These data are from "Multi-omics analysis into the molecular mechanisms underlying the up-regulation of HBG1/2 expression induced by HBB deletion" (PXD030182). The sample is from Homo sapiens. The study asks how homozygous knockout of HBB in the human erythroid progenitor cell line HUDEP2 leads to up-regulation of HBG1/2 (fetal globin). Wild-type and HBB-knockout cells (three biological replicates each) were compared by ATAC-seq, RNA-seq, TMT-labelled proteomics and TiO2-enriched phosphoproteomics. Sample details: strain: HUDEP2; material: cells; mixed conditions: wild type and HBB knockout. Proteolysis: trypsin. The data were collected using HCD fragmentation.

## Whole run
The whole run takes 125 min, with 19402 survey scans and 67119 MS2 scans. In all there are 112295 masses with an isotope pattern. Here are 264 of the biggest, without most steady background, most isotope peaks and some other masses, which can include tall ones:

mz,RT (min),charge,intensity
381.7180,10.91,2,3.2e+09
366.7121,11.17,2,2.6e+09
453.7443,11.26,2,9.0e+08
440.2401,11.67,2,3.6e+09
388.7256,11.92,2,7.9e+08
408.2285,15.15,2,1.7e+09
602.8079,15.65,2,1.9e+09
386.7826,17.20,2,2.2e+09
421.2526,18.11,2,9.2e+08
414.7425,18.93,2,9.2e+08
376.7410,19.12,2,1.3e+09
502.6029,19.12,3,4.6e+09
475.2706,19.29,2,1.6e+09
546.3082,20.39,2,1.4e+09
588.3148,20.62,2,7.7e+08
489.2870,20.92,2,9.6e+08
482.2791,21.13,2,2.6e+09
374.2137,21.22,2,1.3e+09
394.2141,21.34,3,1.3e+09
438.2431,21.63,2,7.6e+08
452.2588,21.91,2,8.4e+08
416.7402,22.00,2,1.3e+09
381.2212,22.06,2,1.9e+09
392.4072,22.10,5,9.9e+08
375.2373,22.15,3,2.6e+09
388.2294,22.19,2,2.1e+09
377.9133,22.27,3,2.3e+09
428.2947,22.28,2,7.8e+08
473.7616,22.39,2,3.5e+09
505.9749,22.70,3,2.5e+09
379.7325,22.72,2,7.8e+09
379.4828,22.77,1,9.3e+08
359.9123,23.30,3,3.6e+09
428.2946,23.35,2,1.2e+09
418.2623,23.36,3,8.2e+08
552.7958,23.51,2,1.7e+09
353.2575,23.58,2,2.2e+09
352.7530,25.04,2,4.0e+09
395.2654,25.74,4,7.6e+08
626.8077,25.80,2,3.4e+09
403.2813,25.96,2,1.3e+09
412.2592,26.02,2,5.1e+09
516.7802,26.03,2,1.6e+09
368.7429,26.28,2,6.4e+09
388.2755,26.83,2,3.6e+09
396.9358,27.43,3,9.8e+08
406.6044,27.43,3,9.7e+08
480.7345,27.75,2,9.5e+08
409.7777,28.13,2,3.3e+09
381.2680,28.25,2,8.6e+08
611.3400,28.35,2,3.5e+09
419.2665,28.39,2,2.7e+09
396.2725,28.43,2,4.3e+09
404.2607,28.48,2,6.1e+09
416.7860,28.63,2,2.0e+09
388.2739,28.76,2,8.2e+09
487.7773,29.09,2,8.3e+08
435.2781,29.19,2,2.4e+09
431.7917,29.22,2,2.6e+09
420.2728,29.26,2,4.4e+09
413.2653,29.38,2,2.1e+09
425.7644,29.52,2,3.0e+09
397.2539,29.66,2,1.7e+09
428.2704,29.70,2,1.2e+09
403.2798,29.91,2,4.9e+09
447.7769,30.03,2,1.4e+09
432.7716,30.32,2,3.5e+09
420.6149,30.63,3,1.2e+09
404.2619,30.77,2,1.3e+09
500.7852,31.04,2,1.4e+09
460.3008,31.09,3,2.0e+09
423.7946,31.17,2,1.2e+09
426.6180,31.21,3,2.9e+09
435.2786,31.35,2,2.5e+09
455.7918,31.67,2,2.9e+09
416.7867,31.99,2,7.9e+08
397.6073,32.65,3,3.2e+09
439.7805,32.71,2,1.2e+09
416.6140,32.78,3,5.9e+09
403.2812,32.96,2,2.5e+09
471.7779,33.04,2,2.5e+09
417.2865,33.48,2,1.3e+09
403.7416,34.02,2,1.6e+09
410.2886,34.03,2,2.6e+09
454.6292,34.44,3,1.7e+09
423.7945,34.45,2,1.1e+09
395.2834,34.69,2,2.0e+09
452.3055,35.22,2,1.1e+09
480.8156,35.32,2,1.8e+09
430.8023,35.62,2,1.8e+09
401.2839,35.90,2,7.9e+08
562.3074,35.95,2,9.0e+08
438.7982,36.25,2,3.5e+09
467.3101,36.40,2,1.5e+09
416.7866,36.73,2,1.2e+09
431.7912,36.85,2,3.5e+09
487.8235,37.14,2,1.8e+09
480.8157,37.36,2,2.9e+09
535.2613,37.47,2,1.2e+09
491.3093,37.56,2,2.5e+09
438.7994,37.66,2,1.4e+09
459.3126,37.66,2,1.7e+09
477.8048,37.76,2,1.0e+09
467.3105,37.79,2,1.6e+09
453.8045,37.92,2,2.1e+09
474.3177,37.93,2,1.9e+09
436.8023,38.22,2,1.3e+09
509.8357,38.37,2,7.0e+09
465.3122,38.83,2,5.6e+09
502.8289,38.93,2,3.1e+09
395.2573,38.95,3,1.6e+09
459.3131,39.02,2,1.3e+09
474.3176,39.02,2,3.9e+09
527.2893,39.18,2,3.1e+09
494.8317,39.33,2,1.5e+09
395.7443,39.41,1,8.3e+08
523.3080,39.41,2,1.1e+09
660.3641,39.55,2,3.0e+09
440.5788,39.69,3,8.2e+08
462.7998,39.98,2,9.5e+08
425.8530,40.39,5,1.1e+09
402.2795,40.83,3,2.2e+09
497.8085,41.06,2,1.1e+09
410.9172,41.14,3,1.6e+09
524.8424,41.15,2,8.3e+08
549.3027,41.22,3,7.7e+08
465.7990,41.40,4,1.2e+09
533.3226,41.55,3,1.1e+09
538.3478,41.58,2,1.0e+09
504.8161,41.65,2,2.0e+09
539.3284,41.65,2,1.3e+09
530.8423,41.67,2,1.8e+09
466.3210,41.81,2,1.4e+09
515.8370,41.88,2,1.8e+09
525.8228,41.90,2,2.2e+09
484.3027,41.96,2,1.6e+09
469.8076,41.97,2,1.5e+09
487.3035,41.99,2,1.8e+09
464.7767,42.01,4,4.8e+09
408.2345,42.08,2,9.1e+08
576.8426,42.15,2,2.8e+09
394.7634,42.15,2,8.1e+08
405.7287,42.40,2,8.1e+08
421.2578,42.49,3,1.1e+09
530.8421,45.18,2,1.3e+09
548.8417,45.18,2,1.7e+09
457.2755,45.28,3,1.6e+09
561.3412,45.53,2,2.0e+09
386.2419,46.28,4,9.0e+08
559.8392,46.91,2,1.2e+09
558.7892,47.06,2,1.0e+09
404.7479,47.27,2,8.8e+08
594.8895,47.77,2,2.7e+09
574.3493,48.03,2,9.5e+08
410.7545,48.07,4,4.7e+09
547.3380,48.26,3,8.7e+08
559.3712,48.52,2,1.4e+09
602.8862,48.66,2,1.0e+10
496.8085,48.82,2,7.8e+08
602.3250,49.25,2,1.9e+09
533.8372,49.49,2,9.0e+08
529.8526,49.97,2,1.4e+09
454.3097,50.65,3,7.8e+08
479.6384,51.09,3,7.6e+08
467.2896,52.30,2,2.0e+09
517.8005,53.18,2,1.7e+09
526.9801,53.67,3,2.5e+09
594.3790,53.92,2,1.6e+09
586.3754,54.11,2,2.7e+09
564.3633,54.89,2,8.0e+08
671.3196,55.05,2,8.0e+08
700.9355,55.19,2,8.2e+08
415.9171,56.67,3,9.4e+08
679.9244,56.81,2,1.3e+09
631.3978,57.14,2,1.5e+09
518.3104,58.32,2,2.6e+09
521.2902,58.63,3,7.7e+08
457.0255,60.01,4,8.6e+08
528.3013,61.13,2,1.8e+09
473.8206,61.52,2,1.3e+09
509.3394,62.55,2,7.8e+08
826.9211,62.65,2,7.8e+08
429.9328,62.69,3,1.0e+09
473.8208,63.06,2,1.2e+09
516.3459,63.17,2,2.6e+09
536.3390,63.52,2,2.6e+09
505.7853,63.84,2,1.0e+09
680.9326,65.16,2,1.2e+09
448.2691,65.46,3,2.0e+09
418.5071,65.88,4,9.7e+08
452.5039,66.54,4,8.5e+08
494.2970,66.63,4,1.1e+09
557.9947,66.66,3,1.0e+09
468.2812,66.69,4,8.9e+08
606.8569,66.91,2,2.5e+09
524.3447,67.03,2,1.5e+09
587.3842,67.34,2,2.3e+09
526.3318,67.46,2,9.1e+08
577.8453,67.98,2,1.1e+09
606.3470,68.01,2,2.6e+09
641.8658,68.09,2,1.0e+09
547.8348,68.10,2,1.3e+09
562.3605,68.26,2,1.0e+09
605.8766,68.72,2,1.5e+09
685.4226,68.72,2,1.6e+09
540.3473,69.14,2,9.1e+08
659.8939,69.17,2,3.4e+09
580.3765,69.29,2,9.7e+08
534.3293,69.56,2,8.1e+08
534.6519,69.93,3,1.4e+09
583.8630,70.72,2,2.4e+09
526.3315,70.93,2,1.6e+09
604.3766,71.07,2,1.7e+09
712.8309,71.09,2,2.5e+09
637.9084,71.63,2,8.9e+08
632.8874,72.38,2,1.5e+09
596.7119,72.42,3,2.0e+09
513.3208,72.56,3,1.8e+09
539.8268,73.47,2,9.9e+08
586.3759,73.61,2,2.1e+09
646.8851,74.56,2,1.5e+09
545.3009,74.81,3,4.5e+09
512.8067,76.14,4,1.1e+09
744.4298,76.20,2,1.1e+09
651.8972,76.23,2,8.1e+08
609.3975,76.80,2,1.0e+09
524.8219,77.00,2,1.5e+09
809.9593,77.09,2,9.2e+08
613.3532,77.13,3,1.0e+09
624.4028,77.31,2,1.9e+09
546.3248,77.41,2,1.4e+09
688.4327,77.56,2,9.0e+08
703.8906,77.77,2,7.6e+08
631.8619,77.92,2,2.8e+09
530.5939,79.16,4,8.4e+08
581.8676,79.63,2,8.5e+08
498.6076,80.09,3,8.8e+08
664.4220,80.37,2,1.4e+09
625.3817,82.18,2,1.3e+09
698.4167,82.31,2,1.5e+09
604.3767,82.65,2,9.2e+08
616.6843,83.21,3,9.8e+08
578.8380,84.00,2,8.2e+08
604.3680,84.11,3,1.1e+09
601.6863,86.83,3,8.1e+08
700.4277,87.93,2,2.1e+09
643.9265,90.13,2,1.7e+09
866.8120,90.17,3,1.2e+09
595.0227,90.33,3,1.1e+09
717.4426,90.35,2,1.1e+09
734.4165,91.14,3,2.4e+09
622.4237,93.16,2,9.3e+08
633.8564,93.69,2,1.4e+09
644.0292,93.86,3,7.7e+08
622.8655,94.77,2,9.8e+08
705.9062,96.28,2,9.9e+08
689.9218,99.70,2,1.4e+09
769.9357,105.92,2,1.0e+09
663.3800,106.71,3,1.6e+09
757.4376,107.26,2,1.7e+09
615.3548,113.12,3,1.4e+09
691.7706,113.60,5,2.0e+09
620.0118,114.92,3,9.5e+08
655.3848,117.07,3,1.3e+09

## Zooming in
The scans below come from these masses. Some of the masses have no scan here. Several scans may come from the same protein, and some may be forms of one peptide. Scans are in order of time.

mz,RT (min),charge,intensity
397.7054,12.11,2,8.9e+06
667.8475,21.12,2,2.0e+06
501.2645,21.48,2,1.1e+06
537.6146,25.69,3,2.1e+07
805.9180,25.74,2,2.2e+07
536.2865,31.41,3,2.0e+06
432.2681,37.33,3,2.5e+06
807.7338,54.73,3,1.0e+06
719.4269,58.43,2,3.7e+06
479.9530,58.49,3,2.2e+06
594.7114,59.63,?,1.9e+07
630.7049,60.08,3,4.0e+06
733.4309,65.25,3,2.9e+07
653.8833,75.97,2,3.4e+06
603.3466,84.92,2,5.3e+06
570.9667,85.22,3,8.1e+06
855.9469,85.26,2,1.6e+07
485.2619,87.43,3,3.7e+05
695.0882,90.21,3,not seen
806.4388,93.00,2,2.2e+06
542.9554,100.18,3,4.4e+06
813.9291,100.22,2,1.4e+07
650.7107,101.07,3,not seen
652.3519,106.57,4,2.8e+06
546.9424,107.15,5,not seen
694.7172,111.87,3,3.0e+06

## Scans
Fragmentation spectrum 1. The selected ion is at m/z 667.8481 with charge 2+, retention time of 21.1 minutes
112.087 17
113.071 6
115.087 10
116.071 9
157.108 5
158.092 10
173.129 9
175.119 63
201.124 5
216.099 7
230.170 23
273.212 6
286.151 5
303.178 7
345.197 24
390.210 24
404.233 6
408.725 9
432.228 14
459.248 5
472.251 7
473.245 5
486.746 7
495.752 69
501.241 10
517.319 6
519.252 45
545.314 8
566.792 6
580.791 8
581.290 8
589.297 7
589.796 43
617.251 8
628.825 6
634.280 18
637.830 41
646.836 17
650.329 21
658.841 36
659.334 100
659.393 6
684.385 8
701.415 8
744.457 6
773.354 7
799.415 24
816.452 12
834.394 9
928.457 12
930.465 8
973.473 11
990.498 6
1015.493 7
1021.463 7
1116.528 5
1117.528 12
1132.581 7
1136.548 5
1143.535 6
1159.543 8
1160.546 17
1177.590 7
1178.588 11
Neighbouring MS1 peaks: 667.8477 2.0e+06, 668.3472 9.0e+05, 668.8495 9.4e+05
Putative IDs: {"[+229.1629]-DSLRDESQR": "very strong, 99%"}
Marked peaks: 175.119 y1 | 303.178 y2 | 390.210 y3 | 519.252 y4 | 634.280 y5 | 990.498 y8 | 495.752 y8^2+ | 345.197 b1 | 432.228 b2 | 545.314 b3 | 701.415 b4 | 408.725 b5^2+ | 473.245 b6^2+ | 580.791 b8^2+ | 157.108 y1-H2O | 158.092 y1-NH3 | 286.151 y2-NH3 | 501.241 y4-H2O | 617.251 y5-NH3 | 773.354 y6-NH3 | 973.473 y8-NH3 | 486.746 y8-H2O^2+ | 684.385 b4-NH3 | 799.415 b5-NH3 | 928.457 b6-NH3 | 1015.493 b7-NH3 | 404.233 a2 | 517.319 a3 | 658.841 prec-H2O^2+ | 659.334 prec-NH3^2+ | 173.129 internal SL-CO | 201.124 internal SL | 216.099 internal SQ | 472.251 internal SLRD | 112.087 immonium R-NH3 | 230.170 cleaved tag | 581.290 b8^2+ M+1

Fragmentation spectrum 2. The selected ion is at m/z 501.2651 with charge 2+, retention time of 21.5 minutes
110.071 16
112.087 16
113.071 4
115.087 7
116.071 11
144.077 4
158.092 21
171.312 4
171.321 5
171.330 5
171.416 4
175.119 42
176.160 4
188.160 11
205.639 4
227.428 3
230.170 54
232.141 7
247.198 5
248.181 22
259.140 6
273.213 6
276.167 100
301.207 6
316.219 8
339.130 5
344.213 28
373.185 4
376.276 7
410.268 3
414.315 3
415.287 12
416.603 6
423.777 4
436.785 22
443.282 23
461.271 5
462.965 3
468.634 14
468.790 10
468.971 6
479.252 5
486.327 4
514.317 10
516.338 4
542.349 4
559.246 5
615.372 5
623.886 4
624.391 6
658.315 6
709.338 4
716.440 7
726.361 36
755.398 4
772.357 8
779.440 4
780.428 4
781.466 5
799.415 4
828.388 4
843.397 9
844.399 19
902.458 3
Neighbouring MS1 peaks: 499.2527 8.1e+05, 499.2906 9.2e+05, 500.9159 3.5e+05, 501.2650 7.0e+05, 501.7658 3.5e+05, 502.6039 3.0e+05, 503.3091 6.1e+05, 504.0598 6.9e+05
Putative IDs: {"[+229.1629]-NVADD[-18.0106]TR": "weak, 60%", "[+229.1629]-NVAD[-18.0106]DTR": "very weak, 25%"}
Localization is not certain.
Marked peaks, taking the likeliest candidate: 175.119 y1 | 276.167 y2 | 373.185 y3 | 559.246 y5 | 658.315 y6 | 344.213 b1 | 443.282 b2 | 514.317 b3 | 726.361 b5 | 158.092 y1-NH3 | 259.140 y2-NH3 | 709.338 b5-NH3 | 316.219 a1 | 415.287 a2 | 486.327 a3 | 112.087 immonium R-NH3 | 230.170 cleaved tag

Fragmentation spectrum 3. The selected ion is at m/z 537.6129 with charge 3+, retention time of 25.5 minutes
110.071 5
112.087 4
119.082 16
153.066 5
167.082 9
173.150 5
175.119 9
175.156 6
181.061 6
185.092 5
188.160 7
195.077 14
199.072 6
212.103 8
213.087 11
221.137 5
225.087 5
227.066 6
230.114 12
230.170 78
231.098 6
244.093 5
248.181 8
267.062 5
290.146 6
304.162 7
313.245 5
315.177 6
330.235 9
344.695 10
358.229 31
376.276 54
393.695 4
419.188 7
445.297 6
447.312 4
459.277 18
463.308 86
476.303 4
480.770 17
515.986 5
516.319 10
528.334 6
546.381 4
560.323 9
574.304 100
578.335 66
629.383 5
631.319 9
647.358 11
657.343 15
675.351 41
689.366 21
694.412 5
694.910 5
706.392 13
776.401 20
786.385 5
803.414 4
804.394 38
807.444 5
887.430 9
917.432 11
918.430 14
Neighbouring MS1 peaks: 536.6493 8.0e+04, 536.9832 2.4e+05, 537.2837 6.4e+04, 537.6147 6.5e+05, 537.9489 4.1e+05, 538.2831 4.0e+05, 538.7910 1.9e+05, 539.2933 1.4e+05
Putative IDs: {"[+229.1629]-QTDTETQDSK[+229.1629]": "very strong, 99%"}
Marked peaks: 376.276 y1 | 463.308 y2 | 578.335 y3 | 706.392 y4 | 807.444 y5 | 358.229 b1 | 459.277 b2 | 574.304 b3 | 675.351 b4 | 804.394 b5 | 445.297 y2-H2O | 560.323 y3-H2O | 689.366 y4-NH3 | 344.695 y4-H2O^2+ | 657.343 b4-H2O | 786.385 b5-H2O | 887.430 b6-H2O | 330.235 a1 | 647.358 a4 | 776.401 a5 | 212.103 internal TQ-H2O | 213.087 internal TE-H2O | 230.114 internal TQ | 231.098 internal TE | 244.093 internal QD | 230.170 cleaved tag

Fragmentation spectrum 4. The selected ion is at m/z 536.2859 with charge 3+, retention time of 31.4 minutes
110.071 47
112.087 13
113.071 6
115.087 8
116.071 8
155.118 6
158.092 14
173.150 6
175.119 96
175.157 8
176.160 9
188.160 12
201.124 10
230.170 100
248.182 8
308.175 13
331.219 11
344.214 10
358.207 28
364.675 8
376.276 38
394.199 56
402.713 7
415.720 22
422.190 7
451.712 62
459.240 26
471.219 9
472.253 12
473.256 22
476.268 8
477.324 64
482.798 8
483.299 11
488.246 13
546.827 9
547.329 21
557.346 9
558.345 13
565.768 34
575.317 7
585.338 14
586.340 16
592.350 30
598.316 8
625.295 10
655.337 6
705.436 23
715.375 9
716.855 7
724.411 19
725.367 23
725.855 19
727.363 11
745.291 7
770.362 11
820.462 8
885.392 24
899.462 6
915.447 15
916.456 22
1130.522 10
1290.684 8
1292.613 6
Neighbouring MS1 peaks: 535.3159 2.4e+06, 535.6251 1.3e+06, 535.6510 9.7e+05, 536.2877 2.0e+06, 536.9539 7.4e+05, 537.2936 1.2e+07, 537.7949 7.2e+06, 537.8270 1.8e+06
Putative IDs: {"[+229.1629]-NDRGN[+0.9840]DLDTK[+229.1629]": "very strong, 99%"}
Marked peaks: 376.276 y1 | 477.324 y2 | 592.350 y3 | 705.436 y4 | 820.462 y5 | 344.214 b1 | 459.240 b2 | 308.175 b3^2+ | 394.199 b5^2+ | 451.712 b6^2+ | 1130.522 b8 | 565.768 b8^2+ | 488.246 y7-NH3^2+ | 598.316 b3-NH3 | 655.337 b4-NH3 | 770.362 b5-NH3 | 885.392 b6-NH3 | 112.087 immonium R-NH3 | 230.170 cleaved tag

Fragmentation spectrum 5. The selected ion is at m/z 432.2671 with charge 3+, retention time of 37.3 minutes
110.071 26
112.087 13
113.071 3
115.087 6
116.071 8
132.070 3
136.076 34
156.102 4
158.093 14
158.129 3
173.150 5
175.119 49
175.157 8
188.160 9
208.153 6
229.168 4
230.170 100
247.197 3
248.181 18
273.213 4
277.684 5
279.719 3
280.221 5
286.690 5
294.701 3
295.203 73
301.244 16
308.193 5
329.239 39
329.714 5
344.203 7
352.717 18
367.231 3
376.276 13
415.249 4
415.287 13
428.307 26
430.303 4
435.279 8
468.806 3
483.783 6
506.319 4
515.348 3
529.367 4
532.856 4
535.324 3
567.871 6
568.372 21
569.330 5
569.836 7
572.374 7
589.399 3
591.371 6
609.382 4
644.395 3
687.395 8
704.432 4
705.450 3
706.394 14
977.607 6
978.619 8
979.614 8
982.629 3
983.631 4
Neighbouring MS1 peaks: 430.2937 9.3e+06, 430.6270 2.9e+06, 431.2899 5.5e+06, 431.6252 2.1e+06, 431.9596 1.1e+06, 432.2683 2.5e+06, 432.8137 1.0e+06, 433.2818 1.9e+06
Putative IDs: {"[+229.1629]-VVYN[+0.9840]GK[+229.1629]R": "strong, 95%"}
Marked peaks: 175.119 y1 | 589.399 y3 | 295.203 y3^2+ | 704.432 y4 | 352.717 y4^2+ | 483.783 y6^2+ | 329.239 b1 | 428.307 b2 | 591.371 b3 | 706.394 b4 | 158.093 y1-NH3 | 515.348 y2-NH3 | 572.374 y3-NH3 | 286.690 y3-NH3^2+ | 687.395 y4-NH3 | 344.203 y4-NH3^2+ | 301.244 a1 | 415.287 internal GK[+229.1629] | 112.087 immonium R-NH3 | 136.076 immonium Y | 230.170 cleaved tag

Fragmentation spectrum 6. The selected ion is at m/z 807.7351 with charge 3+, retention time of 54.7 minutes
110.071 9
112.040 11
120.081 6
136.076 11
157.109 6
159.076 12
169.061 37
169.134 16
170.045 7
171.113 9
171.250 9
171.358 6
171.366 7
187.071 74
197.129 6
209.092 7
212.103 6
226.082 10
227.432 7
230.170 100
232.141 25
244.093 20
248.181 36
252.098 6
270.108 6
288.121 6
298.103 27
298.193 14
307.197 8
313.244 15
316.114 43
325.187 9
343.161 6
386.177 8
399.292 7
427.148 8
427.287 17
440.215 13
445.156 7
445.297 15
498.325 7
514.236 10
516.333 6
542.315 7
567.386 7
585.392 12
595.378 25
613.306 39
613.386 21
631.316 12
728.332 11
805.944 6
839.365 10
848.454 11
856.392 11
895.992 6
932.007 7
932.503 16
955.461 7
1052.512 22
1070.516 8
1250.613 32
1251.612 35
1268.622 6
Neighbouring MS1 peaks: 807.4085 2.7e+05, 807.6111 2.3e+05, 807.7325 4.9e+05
Putative IDs: unidentified

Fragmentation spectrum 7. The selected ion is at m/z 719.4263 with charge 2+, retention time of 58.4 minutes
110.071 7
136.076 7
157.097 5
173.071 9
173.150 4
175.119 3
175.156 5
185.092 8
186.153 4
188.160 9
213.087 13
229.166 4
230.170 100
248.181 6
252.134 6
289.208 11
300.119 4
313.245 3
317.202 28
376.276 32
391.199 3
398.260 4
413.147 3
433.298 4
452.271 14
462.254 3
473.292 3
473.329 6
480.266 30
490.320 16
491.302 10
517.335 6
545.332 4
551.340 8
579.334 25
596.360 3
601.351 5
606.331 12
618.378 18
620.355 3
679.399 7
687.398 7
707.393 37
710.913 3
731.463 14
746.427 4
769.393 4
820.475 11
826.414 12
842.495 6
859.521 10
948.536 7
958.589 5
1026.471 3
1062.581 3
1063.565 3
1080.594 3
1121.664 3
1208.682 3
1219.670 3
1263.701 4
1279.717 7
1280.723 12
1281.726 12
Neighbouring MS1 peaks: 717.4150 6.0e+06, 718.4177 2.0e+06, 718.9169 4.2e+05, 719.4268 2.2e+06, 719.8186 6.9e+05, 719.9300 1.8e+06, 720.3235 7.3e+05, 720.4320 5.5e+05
Putative IDs: {"[+229.1629]-SYVQIQNK[+229.1629]": "very strong, 99%"}
Marked peaks: 376.276 y1 | 490.320 y2 | 618.378 y3 | 731.463 y4 | 859.521 y5 | 958.589 y6 | 317.202 b1 | 480.266 b2 | 579.334 b3 | 707.393 b4 | 820.475 b5 | 948.536 b6 | 1062.581 b7 | 473.292 y2-NH3 | 601.351 y3-NH3 | 842.495 y5-NH3 | 462.254 b2-H2O | 289.208 a1 | 452.271 a2 | 551.340 a3 | 679.399 a4 | 710.913 prec-NH3^2+ | 391.199 internal YVQ | 136.076 immonium Y | 230.170 cleaved tag

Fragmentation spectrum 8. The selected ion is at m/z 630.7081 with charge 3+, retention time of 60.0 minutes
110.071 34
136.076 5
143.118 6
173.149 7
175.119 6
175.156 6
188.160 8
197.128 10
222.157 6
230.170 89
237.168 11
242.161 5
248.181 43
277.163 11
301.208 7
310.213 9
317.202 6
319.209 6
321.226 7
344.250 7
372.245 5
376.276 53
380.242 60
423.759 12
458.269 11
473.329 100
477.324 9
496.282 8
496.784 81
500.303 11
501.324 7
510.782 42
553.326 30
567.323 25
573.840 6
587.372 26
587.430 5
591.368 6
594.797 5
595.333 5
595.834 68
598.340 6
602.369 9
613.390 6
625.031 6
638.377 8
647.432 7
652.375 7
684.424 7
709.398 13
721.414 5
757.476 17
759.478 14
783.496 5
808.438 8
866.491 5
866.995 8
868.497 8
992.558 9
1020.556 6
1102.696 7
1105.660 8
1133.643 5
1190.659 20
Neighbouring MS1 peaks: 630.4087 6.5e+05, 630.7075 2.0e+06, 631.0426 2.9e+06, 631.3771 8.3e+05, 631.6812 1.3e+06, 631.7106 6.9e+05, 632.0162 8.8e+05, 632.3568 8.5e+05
Putative IDs: {"[+229.1629]-K[+229.1629]GDSC[+71.0371]LGINPK[+229.1629]": "strong, 90%"}
Marked peaks: 376.276 y1 | 473.329 y2 | 237.168 y2^2+ | 587.372 y3 | 757.476 y5 | 587.430 b1 | 759.478 b3 | 380.242 b3^2+ | 423.759 b4^2+ | 1020.556 b5 | 510.782 b5^2+ | 1133.643 b6 | 567.323 b6^2+ | 1190.659 b7 | 595.834 b7^2+ | 652.375 b8^2+ | 709.398 b9^2+ | 992.558 a5 | 625.031 prec-NH3^3+ | 230.170 cleaved tag

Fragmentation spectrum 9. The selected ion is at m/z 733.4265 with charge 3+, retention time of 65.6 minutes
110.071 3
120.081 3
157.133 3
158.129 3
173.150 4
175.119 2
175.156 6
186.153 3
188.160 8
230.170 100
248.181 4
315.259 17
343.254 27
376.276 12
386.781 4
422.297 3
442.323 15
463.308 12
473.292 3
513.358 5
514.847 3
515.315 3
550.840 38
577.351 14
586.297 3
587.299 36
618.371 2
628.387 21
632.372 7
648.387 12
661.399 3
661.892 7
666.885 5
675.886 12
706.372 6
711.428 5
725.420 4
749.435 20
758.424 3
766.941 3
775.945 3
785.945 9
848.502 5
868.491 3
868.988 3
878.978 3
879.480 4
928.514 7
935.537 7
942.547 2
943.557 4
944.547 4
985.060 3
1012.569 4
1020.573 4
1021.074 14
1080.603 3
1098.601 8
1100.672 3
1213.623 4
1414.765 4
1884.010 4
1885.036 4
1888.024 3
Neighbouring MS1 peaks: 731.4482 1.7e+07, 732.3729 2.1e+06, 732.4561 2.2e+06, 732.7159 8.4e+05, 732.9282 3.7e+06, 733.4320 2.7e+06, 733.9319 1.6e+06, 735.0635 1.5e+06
Putative IDs: {"[+229.1629]-IVADK[+229.1629]DYSVTANSK[+229.1629]": "very strong, 99%"}
Marked peaks: 376.276 y1 | 463.308 y2 | 577.351 y3 | 648.387 y4 | 749.435 y5 | 848.502 y6 | 935.537 y7 | 1098.601 y8 | 1213.623 y9 | 785.945 y10^2+ | 878.978 y12^2+ | 928.514 y13^2+ | 343.254 b1 | 442.323 b2 | 513.358 b3 | 628.387 b4 | 1100.672 b6 | 550.840 b6^2+ | 632.372 b7^2+ | 675.886 b8^2+ | 725.420 b9^2+ | 775.945 b10^2+ | 868.491 b12^2+ | 666.885 b8-H2O^2+ | 766.941 b10-H2O^2+ | 315.259 a1 | 473.292 internal DK[+229.1629] | 230.170 cleaved tag | 868.988 b12^2+ M+1 | 879.480 y12^2+ M+1

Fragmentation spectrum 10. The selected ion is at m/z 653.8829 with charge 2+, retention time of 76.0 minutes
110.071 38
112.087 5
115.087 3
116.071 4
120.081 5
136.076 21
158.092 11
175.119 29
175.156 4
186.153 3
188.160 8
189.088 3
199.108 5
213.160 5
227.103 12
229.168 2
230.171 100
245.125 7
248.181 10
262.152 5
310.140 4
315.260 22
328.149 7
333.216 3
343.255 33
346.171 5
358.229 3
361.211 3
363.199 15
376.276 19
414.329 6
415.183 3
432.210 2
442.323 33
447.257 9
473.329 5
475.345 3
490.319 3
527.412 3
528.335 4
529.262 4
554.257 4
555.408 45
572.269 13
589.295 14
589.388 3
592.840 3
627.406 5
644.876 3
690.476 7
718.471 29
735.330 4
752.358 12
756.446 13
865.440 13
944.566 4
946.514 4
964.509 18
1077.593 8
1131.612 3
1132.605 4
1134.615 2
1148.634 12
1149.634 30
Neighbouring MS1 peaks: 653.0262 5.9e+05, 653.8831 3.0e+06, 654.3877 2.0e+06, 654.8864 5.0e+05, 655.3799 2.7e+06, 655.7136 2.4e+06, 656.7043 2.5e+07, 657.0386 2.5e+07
Putative IDs: {"[+229.1629]-LVLYPETSR": "very strong, 99%"}
Marked peaks: 175.119 y1 | 262.152 y2 | 363.199 y3 | 589.295 y5 | 752.358 y6 | 865.440 y7 | 964.509 y8 | 343.255 b1 | 442.323 b2 | 555.408 b3 | 718.471 b4 | 944.566 b6 | 158.092 y1-NH3 | 245.125 y2-NH3 | 346.171 y3-NH3 | 572.269 y5-NH3 | 735.330 y6-NH3 | 315.260 a1 | 414.329 a2 | 527.412 a3 | 690.476 a4 | 644.876 prec-H2O^2+ | 189.088 internal TS | 199.108 internal PE-CO | 213.160 internal VL | 227.103 internal PE | 310.140 internal PET-H2O | 328.149 internal PET | 415.183 internal PETS | 112.087 immonium R-NH3 | 136.076 immonium Y | 230.171 cleaved tag

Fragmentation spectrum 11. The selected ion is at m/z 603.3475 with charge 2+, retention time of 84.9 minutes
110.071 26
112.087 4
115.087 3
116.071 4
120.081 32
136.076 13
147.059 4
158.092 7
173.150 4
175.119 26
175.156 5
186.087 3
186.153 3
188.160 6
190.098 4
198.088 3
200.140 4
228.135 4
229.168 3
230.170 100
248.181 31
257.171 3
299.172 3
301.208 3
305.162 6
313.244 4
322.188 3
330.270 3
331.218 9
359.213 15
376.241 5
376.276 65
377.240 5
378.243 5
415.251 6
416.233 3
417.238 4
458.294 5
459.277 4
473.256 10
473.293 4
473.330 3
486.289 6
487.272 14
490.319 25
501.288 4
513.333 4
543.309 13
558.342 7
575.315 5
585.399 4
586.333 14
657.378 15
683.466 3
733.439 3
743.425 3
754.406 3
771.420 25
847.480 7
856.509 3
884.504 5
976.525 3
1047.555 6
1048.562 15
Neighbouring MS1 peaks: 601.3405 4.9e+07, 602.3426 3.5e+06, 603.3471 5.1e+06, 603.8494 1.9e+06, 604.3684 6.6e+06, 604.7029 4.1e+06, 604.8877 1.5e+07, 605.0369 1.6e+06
Putative IDs: {"[+229.1629]-ENLANIFR": "very strong, 99%"}
Marked peaks: 175.119 y1 | 322.188 y2 | 733.439 y6 | 847.480 y7 | 359.213 b1 | 473.256 b2 | 657.378 b4 | 771.420 b5 | 884.504 b6 | 158.092 y1-NH3 | 305.162 y2-NH3 | 331.218 a1 | 558.342 a3 | 743.425 a5 | 856.509 a6 | 299.172 internal NLA | 112.087 immonium R-NH3 | 120.081 immonium F | 230.170 cleaved tag

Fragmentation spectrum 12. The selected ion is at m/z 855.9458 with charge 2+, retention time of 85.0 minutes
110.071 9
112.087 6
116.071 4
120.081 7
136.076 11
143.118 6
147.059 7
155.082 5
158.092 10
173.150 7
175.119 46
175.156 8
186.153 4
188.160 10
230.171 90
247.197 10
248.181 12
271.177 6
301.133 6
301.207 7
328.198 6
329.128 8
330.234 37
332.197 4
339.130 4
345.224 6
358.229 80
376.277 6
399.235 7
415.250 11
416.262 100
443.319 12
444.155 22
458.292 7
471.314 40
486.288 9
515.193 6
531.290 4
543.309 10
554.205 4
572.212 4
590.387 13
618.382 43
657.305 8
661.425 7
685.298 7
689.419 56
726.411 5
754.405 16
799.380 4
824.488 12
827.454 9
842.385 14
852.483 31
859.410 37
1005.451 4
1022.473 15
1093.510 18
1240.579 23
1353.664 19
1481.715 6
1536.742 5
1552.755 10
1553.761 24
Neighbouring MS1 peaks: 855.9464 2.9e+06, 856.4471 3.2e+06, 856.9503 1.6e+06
Putative IDs: {"[+229.1629]-QLFAYPGC[+71.0371]DAGIR": "strong, 90%"}
Marked peaks: 175.119 y1 | 345.224 y3 | 416.262 y4 | 531.290 y5 | 859.410 y8 | 1022.473 y9 | 1093.510 y10 | 1240.579 y11 | 1353.664 y12 | 358.229 b1 | 471.314 b2 | 618.382 b3 | 689.419 b4 | 852.483 b5 | 158.092 y1-NH3 | 271.177 y2-NH3 | 328.198 y3-NH3 | 399.235 y4-NH3 | 842.385 y8-NH3 | 1005.451 y9-NH3 | 330.234 a1 | 443.319 a2 | 590.387 a3 | 661.425 a4 | 824.488 a5 | 155.082 internal PG | 329.128 internal PGC[+71.0371] | 332.197 internal LFA | 444.155 internal PGC[+71.0371]D | 515.193 internal PGC[+71.0371]DA | 572.212 internal PGC[+71.0371]DAG | 112.087 immonium R-NH3 | 120.081 immonium F | 136.076 immonium Y | 230.171 cleaved tag

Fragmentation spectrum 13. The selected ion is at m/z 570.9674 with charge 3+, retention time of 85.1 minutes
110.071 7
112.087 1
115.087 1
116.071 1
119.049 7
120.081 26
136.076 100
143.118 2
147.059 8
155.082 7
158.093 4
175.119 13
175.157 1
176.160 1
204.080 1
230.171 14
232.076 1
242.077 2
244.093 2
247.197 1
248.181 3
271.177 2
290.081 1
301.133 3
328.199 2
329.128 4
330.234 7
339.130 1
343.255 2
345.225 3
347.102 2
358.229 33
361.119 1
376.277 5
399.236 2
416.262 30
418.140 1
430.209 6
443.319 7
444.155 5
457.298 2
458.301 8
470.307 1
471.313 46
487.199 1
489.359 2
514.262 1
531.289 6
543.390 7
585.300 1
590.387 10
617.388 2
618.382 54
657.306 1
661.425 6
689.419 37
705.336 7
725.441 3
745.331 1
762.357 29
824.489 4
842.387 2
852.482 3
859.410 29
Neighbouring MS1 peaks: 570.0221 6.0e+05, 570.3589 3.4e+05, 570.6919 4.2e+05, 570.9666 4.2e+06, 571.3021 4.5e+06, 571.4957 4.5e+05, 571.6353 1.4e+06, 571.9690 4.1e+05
Same neutral mass as scan 12, at another charge and at about the same time. Shared peaks include that scan's b3, b4, b5, y1, y3, y4, y5 and y8.
Putative IDs: {"[+229.1629]-QLFAYPGC[+71.0371]DAGIR": "strong, 90%"}
Marked peaks: 175.119 y1 | 345.225 y3 | 416.262 y4 | 531.289 y5 | 705.336 y6 | 762.357 y7 | 859.410 y8 | 430.209 y8^2+ | 358.229 b1 | 471.313 b2 | 618.382 b3 | 689.419 b4 | 852.482 b5 | 158.093 y1-NH3 | 271.177 y2-NH3 | 328.199 y3-NH3 | 399.236 y4-NH3 | 514.262 y5-NH3 | 745.331 y7-NH3 | 842.387 y8-NH3 | 330.234 a1 | 443.319 a2 | 590.387 a3 | 661.425 a4 | 824.489 a5 | 155.082 internal PG | 204.080 internal GC[+71.0371]-CO | 232.076 internal GC[+71.0371] | 244.093 internal DAG | 290.081 internal C[+71.0371]D | 329.128 internal PGC[+71.0371] | 347.102 internal GC[+71.0371]D | 361.119 internal C[+71.0371]DA | 418.140 internal GC[+71.0371]DA | 444.155 internal PGC[+71.0371]D | 112.087 immonium R-NH3 | 120.081 immonium F | 136.076 immonium Y | 230.171 cleaved tag

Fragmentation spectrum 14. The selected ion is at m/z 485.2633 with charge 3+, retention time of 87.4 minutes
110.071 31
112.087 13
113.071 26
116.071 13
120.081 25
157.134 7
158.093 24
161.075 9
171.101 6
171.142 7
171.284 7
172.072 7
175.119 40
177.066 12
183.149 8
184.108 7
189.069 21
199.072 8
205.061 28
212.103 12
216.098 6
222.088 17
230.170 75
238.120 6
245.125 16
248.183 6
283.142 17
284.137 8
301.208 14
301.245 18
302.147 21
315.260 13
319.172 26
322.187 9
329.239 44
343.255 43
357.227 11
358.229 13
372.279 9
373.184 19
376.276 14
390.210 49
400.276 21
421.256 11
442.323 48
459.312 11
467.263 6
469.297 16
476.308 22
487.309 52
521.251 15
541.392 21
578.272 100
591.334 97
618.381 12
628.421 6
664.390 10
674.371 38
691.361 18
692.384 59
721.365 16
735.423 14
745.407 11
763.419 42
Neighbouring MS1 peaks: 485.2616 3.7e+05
Putative IDs: {"[+229.1629]-VFDTALGMAGSR": "very strong, 99%"}
Marked peaks: 175.119 y1 | 319.172 y3 | 390.210 y4 | 521.251 y5 | 578.272 y6 | 691.361 y7 | 329.239 b1 | 476.308 b2 | 591.334 b3 | 692.384 b4 | 763.419 b5 | 158.093 y1-NH3 | 245.125 y2-NH3 | 302.147 y3-NH3 | 373.184 y4-NH3 | 674.371 b4-H2O | 745.407 b5-H2O | 301.245 a1 | 664.390 a4 | 735.423 a5 | 161.075 internal GM-CO | 189.069 internal GM | 216.098 internal AGS | 112.087 immonium R-NH3 | 120.081 immonium F | 230.170 cleaved tag

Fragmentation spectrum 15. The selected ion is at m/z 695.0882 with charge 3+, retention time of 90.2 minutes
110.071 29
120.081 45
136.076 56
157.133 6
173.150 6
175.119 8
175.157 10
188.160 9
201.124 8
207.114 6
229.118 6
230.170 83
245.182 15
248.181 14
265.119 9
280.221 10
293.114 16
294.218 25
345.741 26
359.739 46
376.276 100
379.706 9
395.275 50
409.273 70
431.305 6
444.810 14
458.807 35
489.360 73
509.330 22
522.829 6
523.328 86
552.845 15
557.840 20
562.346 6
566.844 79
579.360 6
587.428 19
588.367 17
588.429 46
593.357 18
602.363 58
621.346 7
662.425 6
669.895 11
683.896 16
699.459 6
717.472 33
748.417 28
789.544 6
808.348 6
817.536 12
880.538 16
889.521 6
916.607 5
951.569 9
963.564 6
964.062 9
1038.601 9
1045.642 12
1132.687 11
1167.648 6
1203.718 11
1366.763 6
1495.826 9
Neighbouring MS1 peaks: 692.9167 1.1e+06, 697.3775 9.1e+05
Putative IDs: {"[+229.1629]-K[+229.1629]MVVESAYEVIK[+229.1629]": "very strong, 99%"}
Marked peaks: 376.276 y1 | 489.360 y2 | 245.182 y2^2+ | 588.429 y3 | 717.472 y4 | 880.538 y5 | 951.569 y6 | 1038.601 y7 | 1167.648 y8 | 587.428 b1 | 294.218 b1^2+ | 359.739 b2^2+ | 817.536 b3 | 409.273 b3^2+ | 916.607 b4 | 458.807 b4^2+ | 1045.642 b5 | 523.328 b5^2+ | 1132.687 b6 | 566.844 b6^2+ | 1203.718 b7 | 602.363 b7^2+ | 683.896 b8^2+ | 1495.826 b9 | 748.417 b9^2+ | 699.459 y4-H2O | 557.840 b6-H2O^2+ | 593.357 b7-H2O^2+ | 789.544 a3 | 201.124 internal VE-CO | 229.118 internal VE | 265.119 internal YE-CO | 293.114 internal YE | 136.076 immonium Y | 230.170 cleaved tag

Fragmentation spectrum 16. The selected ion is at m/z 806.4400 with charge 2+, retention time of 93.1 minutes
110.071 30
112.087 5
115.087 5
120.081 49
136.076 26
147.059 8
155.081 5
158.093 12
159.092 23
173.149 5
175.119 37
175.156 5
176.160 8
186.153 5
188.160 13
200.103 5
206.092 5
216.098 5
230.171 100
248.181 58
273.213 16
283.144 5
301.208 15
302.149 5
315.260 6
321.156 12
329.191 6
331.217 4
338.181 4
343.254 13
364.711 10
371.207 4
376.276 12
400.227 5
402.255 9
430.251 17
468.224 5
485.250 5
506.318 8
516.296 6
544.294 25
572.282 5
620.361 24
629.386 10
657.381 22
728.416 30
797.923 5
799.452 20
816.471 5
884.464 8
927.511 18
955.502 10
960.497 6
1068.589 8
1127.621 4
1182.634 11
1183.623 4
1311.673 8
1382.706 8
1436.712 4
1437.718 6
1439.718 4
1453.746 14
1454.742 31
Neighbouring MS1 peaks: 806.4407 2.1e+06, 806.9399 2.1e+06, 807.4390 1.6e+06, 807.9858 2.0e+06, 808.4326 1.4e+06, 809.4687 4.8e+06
Putative IDs: {"[+229.1629]-AENLAAQLSFYR": "very strong, 99%"}
Marked peaks: 175.119 y1 | 338.181 y2 | 485.250 y3 | 572.282 y4 | 884.464 y7 | 955.502 y8 | 1068.589 y9 | 1182.634 y10 | 1311.673 y11 | 301.208 b1 | 430.251 b2 | 544.294 b3 | 657.381 b4 | 728.416 b5 | 799.452 b6 | 927.511 b7 | 1127.621 b9 | 158.093 y1-NH3 | 321.156 y2-NH3 | 468.224 y3-NH3 | 273.213 a1 | 402.255 a2 | 516.296 a3 | 629.386 a4 | 797.923 prec-NH3^2+ | 200.103 internal AQ | 112.087 immonium R-NH3 | 120.081 immonium F | 136.076 immonium Y | 230.171 cleaved tag

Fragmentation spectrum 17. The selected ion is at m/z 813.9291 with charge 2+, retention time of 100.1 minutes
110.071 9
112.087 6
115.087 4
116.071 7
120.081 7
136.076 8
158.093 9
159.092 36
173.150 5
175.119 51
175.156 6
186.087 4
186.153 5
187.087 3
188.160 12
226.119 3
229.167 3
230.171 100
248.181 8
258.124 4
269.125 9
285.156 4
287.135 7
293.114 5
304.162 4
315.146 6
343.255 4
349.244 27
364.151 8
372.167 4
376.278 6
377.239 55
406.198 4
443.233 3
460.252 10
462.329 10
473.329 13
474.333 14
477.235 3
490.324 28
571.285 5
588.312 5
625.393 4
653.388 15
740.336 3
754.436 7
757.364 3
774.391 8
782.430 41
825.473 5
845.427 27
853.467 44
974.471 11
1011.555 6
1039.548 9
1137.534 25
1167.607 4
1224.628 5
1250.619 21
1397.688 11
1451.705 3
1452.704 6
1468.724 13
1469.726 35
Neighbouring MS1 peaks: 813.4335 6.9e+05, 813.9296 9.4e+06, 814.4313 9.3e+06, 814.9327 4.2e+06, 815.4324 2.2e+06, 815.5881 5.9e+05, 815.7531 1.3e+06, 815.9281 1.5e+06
Putative IDs: {"[+229.1629]-FIYEAWQGVER": "very strong, 99%"}
Marked peaks: 175.119 y1 | 304.162 y2 | 460.252 y4 | 588.312 y5 | 774.391 y6 | 845.427 y7 | 974.471 y8 | 1137.534 y9 | 1250.619 y10 | 377.239 b1 | 490.324 b2 | 653.388 b3 | 782.430 b4 | 853.467 b5 | 1039.548 b6 | 1167.607 b7 | 1224.628 b8 | 158.093 y1-NH3 | 287.135 y2-NH3 | 571.285 y5-NH3 | 757.364 y6-NH3 | 349.244 a1 | 462.329 a2 | 625.393 a3 | 754.436 a4 | 825.473 a5 | 1011.555 a6 | 186.087 internal QG | 258.124 internal AW | 285.156 internal QGV | 293.114 internal YE | 315.146 internal WQ | 364.151 internal YEA | 372.167 internal WQG | 406.198 internal IYE | 477.235 internal IYEA | 112.087 immonium R-NH3 | 120.081 immonium F | 136.076 immonium Y | 159.092 immonium W | 230.171 cleaved tag

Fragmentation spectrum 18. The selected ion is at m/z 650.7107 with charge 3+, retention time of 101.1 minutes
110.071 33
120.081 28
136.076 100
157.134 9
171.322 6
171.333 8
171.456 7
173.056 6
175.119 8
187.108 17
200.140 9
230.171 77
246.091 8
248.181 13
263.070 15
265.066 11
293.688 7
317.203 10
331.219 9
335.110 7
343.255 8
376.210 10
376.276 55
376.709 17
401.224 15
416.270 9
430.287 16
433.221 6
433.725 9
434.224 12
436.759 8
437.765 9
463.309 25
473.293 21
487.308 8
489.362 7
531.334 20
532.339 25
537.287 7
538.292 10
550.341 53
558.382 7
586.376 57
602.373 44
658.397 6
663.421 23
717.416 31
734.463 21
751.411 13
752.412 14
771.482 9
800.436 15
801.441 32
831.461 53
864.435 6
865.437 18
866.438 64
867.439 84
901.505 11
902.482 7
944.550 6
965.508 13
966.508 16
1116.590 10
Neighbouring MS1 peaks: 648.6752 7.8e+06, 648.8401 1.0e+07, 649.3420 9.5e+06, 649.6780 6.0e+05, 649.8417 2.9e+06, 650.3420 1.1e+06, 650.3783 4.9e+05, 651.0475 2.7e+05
Putative IDs: {"[+229.1629]-SVGLMNIDGVAISSK[+229.1629] via the M+1 peak": "very strong, 99%"}
Marked peaks: 376.276 y1 | 463.309 y2 | 550.341 y3 | 663.421 y4 | 734.463 y5 | 317.203 b1 | 416.270 b2 | 473.293 b3 | 586.376 b4 | 717.416 b5 | 831.461 b6 | 944.550 b7 | 1116.590 b9 | 558.382 a4 | 401.224 internal VGLM | 230.171 cleaved tag

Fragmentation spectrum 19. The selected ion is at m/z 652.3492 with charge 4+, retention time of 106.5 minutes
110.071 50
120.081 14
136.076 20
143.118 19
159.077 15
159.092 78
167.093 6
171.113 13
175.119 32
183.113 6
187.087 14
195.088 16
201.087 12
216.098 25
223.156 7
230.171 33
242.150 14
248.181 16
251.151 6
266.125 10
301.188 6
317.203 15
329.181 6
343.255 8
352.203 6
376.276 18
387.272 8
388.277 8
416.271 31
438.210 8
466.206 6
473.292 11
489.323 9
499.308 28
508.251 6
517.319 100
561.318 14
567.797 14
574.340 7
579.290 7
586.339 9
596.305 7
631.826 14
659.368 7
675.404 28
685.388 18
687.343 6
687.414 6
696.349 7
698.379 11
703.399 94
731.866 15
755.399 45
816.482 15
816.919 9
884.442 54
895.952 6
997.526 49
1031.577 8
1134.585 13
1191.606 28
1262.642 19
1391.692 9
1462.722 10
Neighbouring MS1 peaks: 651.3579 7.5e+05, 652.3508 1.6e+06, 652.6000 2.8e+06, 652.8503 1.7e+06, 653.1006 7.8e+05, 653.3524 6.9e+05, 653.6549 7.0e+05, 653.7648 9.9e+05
Putative IDs: {"[+229.1629]-SVTWISAGLAEAGHLEGHC[+71.0371]LVR": "strong, 90%"}
Marked peaks: 175.119 y1 | 387.272 y3 | 561.318 y4 | 698.379 y5 | 755.399 y6 | 884.442 y7 | 997.526 y8 | 1134.585 y9 | 567.797 y9^2+ | 1191.606 y10 | 596.305 y10^2+ | 1262.642 y11 | 631.826 y11^2+ | 1391.692 y12 | 696.349 y12^2+ | 1462.722 y13 | 731.866 y13^2+ | 816.919 y15^2+ | 895.952 y17^2+ | 317.203 b1 | 416.271 b2 | 517.319 b3 | 703.399 b4 | 816.482 b5 | 1031.577 b8 | 687.343 y12-H2O^2+ | 499.308 b3-H2O | 685.388 b4-H2O | 388.277 a2 | 489.323 a3 | 675.404 a4 | 143.118 internal GL-CO | 159.077 internal SA | 167.093 internal GH-CO | 171.113 internal GL | 195.088 internal GH | 201.087 internal AE | 216.098 internal SAG | 223.156 internal HL-CO | 242.150 internal AGL | 251.151 internal HL | 266.125 internal AGH | 329.181 internal ISAG | 110.071 immonium H | 159.092 immonium W | 230.171 cleaved tag

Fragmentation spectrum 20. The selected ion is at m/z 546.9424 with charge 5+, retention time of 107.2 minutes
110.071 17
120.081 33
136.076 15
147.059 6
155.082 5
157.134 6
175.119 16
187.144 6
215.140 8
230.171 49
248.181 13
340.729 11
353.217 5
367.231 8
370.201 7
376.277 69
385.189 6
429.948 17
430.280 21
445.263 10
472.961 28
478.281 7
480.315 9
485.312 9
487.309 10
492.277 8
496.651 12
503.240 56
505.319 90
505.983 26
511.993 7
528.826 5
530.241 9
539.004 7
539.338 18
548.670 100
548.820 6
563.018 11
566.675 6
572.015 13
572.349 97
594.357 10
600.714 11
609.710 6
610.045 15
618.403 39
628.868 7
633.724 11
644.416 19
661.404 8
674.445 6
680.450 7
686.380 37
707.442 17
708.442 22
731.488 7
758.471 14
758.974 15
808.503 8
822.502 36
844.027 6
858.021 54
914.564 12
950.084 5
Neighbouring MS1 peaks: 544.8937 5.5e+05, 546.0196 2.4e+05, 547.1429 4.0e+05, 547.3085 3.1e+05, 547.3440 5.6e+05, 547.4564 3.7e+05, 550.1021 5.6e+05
Putative IDs: {"[+229.1629]-VK[+229.1629]K[+229.1629]EDEVQAIATLIEK[+229.1629]": "very strong, 99%"}
Marked peaks: 376.277 y1 | 505.319 y2 | 618.403 y3 | 731.488 y4 | 644.416 b5^2+ | 429.948 b5^3+ | 472.961 b6^3+ | 758.471 b7^2+ | 505.983 b7^3+ | 822.502 b8^2+ | 548.670 b8^3+ | 858.021 b9^2+ | 572.349 b9^3+ | 914.564 b10^2+ | 610.045 b10^3+ | 950.084 b11^2+ | 633.724 b11^3+ | 487.309 y2-H2O | 187.144 internal TL-CO | 215.140 internal TL | 230.171 cleaved tag | 430.280 b5^3+ M+1 | 758.974 b7^2+ M+1

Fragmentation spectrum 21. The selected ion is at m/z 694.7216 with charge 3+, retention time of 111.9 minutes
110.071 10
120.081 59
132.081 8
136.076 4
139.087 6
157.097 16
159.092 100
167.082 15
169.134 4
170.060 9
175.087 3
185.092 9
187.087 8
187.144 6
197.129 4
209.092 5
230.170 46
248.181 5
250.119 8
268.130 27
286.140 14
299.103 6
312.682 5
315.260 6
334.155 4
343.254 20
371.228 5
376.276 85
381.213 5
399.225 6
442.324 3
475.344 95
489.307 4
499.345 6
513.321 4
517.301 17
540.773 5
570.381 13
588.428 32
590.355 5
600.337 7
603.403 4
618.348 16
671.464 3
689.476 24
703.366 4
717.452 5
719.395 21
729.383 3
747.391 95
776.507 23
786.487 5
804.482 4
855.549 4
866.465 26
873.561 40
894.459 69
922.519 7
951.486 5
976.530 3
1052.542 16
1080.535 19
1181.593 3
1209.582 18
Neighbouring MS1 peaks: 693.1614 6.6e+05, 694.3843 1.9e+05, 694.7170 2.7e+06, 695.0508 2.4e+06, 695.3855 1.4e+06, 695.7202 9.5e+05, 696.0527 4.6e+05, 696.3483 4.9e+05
Putative IDs: {"[+229.1629]-LC[+71.0371]TEFWEPSTLVK[+229.1629]": "strong, 90%"}
Marked peaks: 376.276 y1 | 475.344 y2 | 588.428 y3 | 689.476 y4 | 776.507 y5 | 873.561 y6 | 343.254 b1 | 517.301 b2 | 618.348 b3 | 747.391 b4 | 894.459 b5 | 1080.535 b6 | 1209.582 b7 | 671.464 y4-H2O | 855.549 y6-H2O | 600.337 b3-H2O | 729.383 b4-H2O | 315.260 a1 | 489.307 a2 | 590.355 a3 | 719.395 a4 | 866.465 a5 | 1052.542 a6 | 1181.593 a7 | 157.097 internal PS-CO | 167.082 internal PS-H2O | 185.092 internal PS | 268.130 internal PST-H2O | 286.140 internal PST | 334.155 internal FW | 399.225 internal PSTL | 120.081 immonium F | 159.092 immonium W | 230.170 cleaved tag

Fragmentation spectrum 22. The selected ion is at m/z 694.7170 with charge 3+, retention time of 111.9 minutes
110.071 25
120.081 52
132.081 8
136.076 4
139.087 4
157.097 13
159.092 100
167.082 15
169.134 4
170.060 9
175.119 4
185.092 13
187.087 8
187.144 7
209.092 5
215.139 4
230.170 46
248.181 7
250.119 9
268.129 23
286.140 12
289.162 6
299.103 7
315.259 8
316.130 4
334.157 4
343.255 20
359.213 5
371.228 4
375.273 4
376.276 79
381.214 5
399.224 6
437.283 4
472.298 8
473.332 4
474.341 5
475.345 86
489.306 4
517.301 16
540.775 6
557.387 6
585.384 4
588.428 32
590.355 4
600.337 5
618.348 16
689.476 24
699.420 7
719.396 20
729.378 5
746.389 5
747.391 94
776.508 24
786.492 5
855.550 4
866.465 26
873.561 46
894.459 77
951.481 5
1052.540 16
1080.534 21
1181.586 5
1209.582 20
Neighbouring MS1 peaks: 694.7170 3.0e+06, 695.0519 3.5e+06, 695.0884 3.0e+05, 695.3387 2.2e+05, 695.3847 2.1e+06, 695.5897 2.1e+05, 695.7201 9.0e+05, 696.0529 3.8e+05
Same precursor as scan 21 and at about the same time. Shared peaks include scan 21's b6, b7, y1, y2, y3, y4, y5 and y6.
Putative IDs: {"[+229.1629]-LC[+71.0371]TEFWEPSTLVK[+229.1629]": "strong, 90%"}
Marked peaks: 376.276 y1 | 475.345 y2 | 588.428 y3 | 689.476 y4 | 776.508 y5 | 873.561 y6 | 437.283 y6^2+ | 343.255 b1 | 517.301 b2 | 618.348 b3 | 747.391 b4 | 894.459 b5 | 1080.534 b6 | 1209.582 b7 | 855.550 y6-H2O | 600.337 b3-H2O | 729.378 b4-H2O | 315.259 a1 | 489.306 a2 | 590.355 a3 | 719.396 a4 | 866.465 a5 | 1052.540 a6 | 1181.586 a7 | 157.097 internal PS-CO | 167.082 internal PS-H2O | 185.092 internal PS | 187.144 internal TL-CO | 215.139 internal TL | 268.129 internal PST-H2O | 286.140 internal PST | 316.130 internal WE | 334.157 internal FW | 399.224 internal PSTL | 120.081 immonium F | 159.092 immonium W | 230.170 cleaved tag

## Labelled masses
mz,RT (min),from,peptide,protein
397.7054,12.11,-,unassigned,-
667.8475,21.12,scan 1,[+229.1629]-DSLRDESQR,CCDC43
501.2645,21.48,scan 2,[+229.1629]-NVADD[-18.0106]TR (site uncertain),SRSF10
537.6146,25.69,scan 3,[+229.1629]-QTDTETQDSK[+229.1629],LRBA
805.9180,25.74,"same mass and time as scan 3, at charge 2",[+229.1629]-QTDTETQDSK[+229.1629],LRBA
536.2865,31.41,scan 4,[+229.1629]-NDRGN[+0.9840]DLDTK[+229.1629],LRBA
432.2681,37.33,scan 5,[+229.1629]-VVYN[+0.9840]GK[+229.1629]R,MCRIP1
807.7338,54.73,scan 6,unassigned,-
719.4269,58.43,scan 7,[+229.1629]-SYVQIQNK[+229.1629],NRDE2
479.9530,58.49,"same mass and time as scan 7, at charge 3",[+229.1629]-SYVQIQNK[+229.1629],NRDE2
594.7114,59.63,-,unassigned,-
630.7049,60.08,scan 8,[+229.1629]-K[+229.1629]GDSC[+71.0371]LGINPK[+229.1629],NRDE2
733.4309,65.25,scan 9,[+229.1629]-IVADK[+229.1629]DYSVTANSK[+229.1629],LDHB
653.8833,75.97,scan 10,[+229.1629]-LVLYPETSR,TOR4A
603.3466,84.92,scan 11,[+229.1629]-ENLANIFR,LRBA
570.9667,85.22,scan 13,[+229.1629]-QLFAYPGC[+71.0371]DAGIR,LRBA
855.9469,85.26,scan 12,[+229.1629]-QLFAYPGC[+71.0371]DAGIR,LRBA
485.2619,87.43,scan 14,[+229.1629]-VFDTALGMAGSR,NRDE2
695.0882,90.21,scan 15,[+229.1629]-K[+229.1629]MVVESAYEVIK[+229.1629],LDHB
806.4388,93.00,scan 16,[+229.1629]-AENLAAQLSFYR,TOR4A
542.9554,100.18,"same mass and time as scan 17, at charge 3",[+229.1629]-FIYEAWQGVER,MCRIP1
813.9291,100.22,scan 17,[+229.1629]-FIYEAWQGVER,MCRIP1
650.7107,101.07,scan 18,[+229.1629]-SVGLMNIDGVAISSK[+229.1629] via the M+1 peak,NRDE2
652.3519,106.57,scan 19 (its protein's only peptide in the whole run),[+229.1629]-SVTWISAGLAEAGHLEGHC[+71.0371]LVR,FBXO22 (rests on one peptide)
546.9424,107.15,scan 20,[+229.1629]-VK[+229.1629]K[+229.1629]EDEVQAIATLIEK[+229.1629],CCDC43
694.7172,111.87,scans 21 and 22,[+229.1629]-LC[+71.0371]TEFWEPSTLVK[+229.1629],NRDE2

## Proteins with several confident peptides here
- Scans 1 and 20: 2 peptides of Coiled-coil domain-containing protein 43 (CCDC43, Q96MW1). These scans cover residues 94-109 and 182-190 of its 224 residues.
- Scans 3, 4, 11, 12 and 13: 4 peptides of Lipopolysaccharide-responsive and beige-like anchor protein (LRBA, P50851). These scans cover residues 930-937, 1166-1175, 1656-1665 and 2813-2825 of its 2863 residues.
- Scans 5 and 17: 2 peptides of Mapk-regulated corepressor-interacting protein 1 (MCRIP1, C9JLW8). These scans cover residues 9-15 and 39-49 of its 97 residues.
- Scans 7, 8, 14, 18, 21 and 22: 5 peptides of Nuclear exosome regulator NRDE2 (NRDE2, Q9H7Z3). These scans cover residues 190-200, 228-242, 390-402, 802-813 and 1003-1010 of its 1164 residues.
- Scans 9 and 15: 2 peptides of L-lactate dehydrogenase B chain (LDHB, P07195). These scans cover residues 78-91 and 233-244 of its 334 residues.
- Scans 10 and 16: 2 peptides of Torsin-4A (TOR4A, Q9NXH8). These scans cover residues 99-107 and 391-402 of its 423 residues.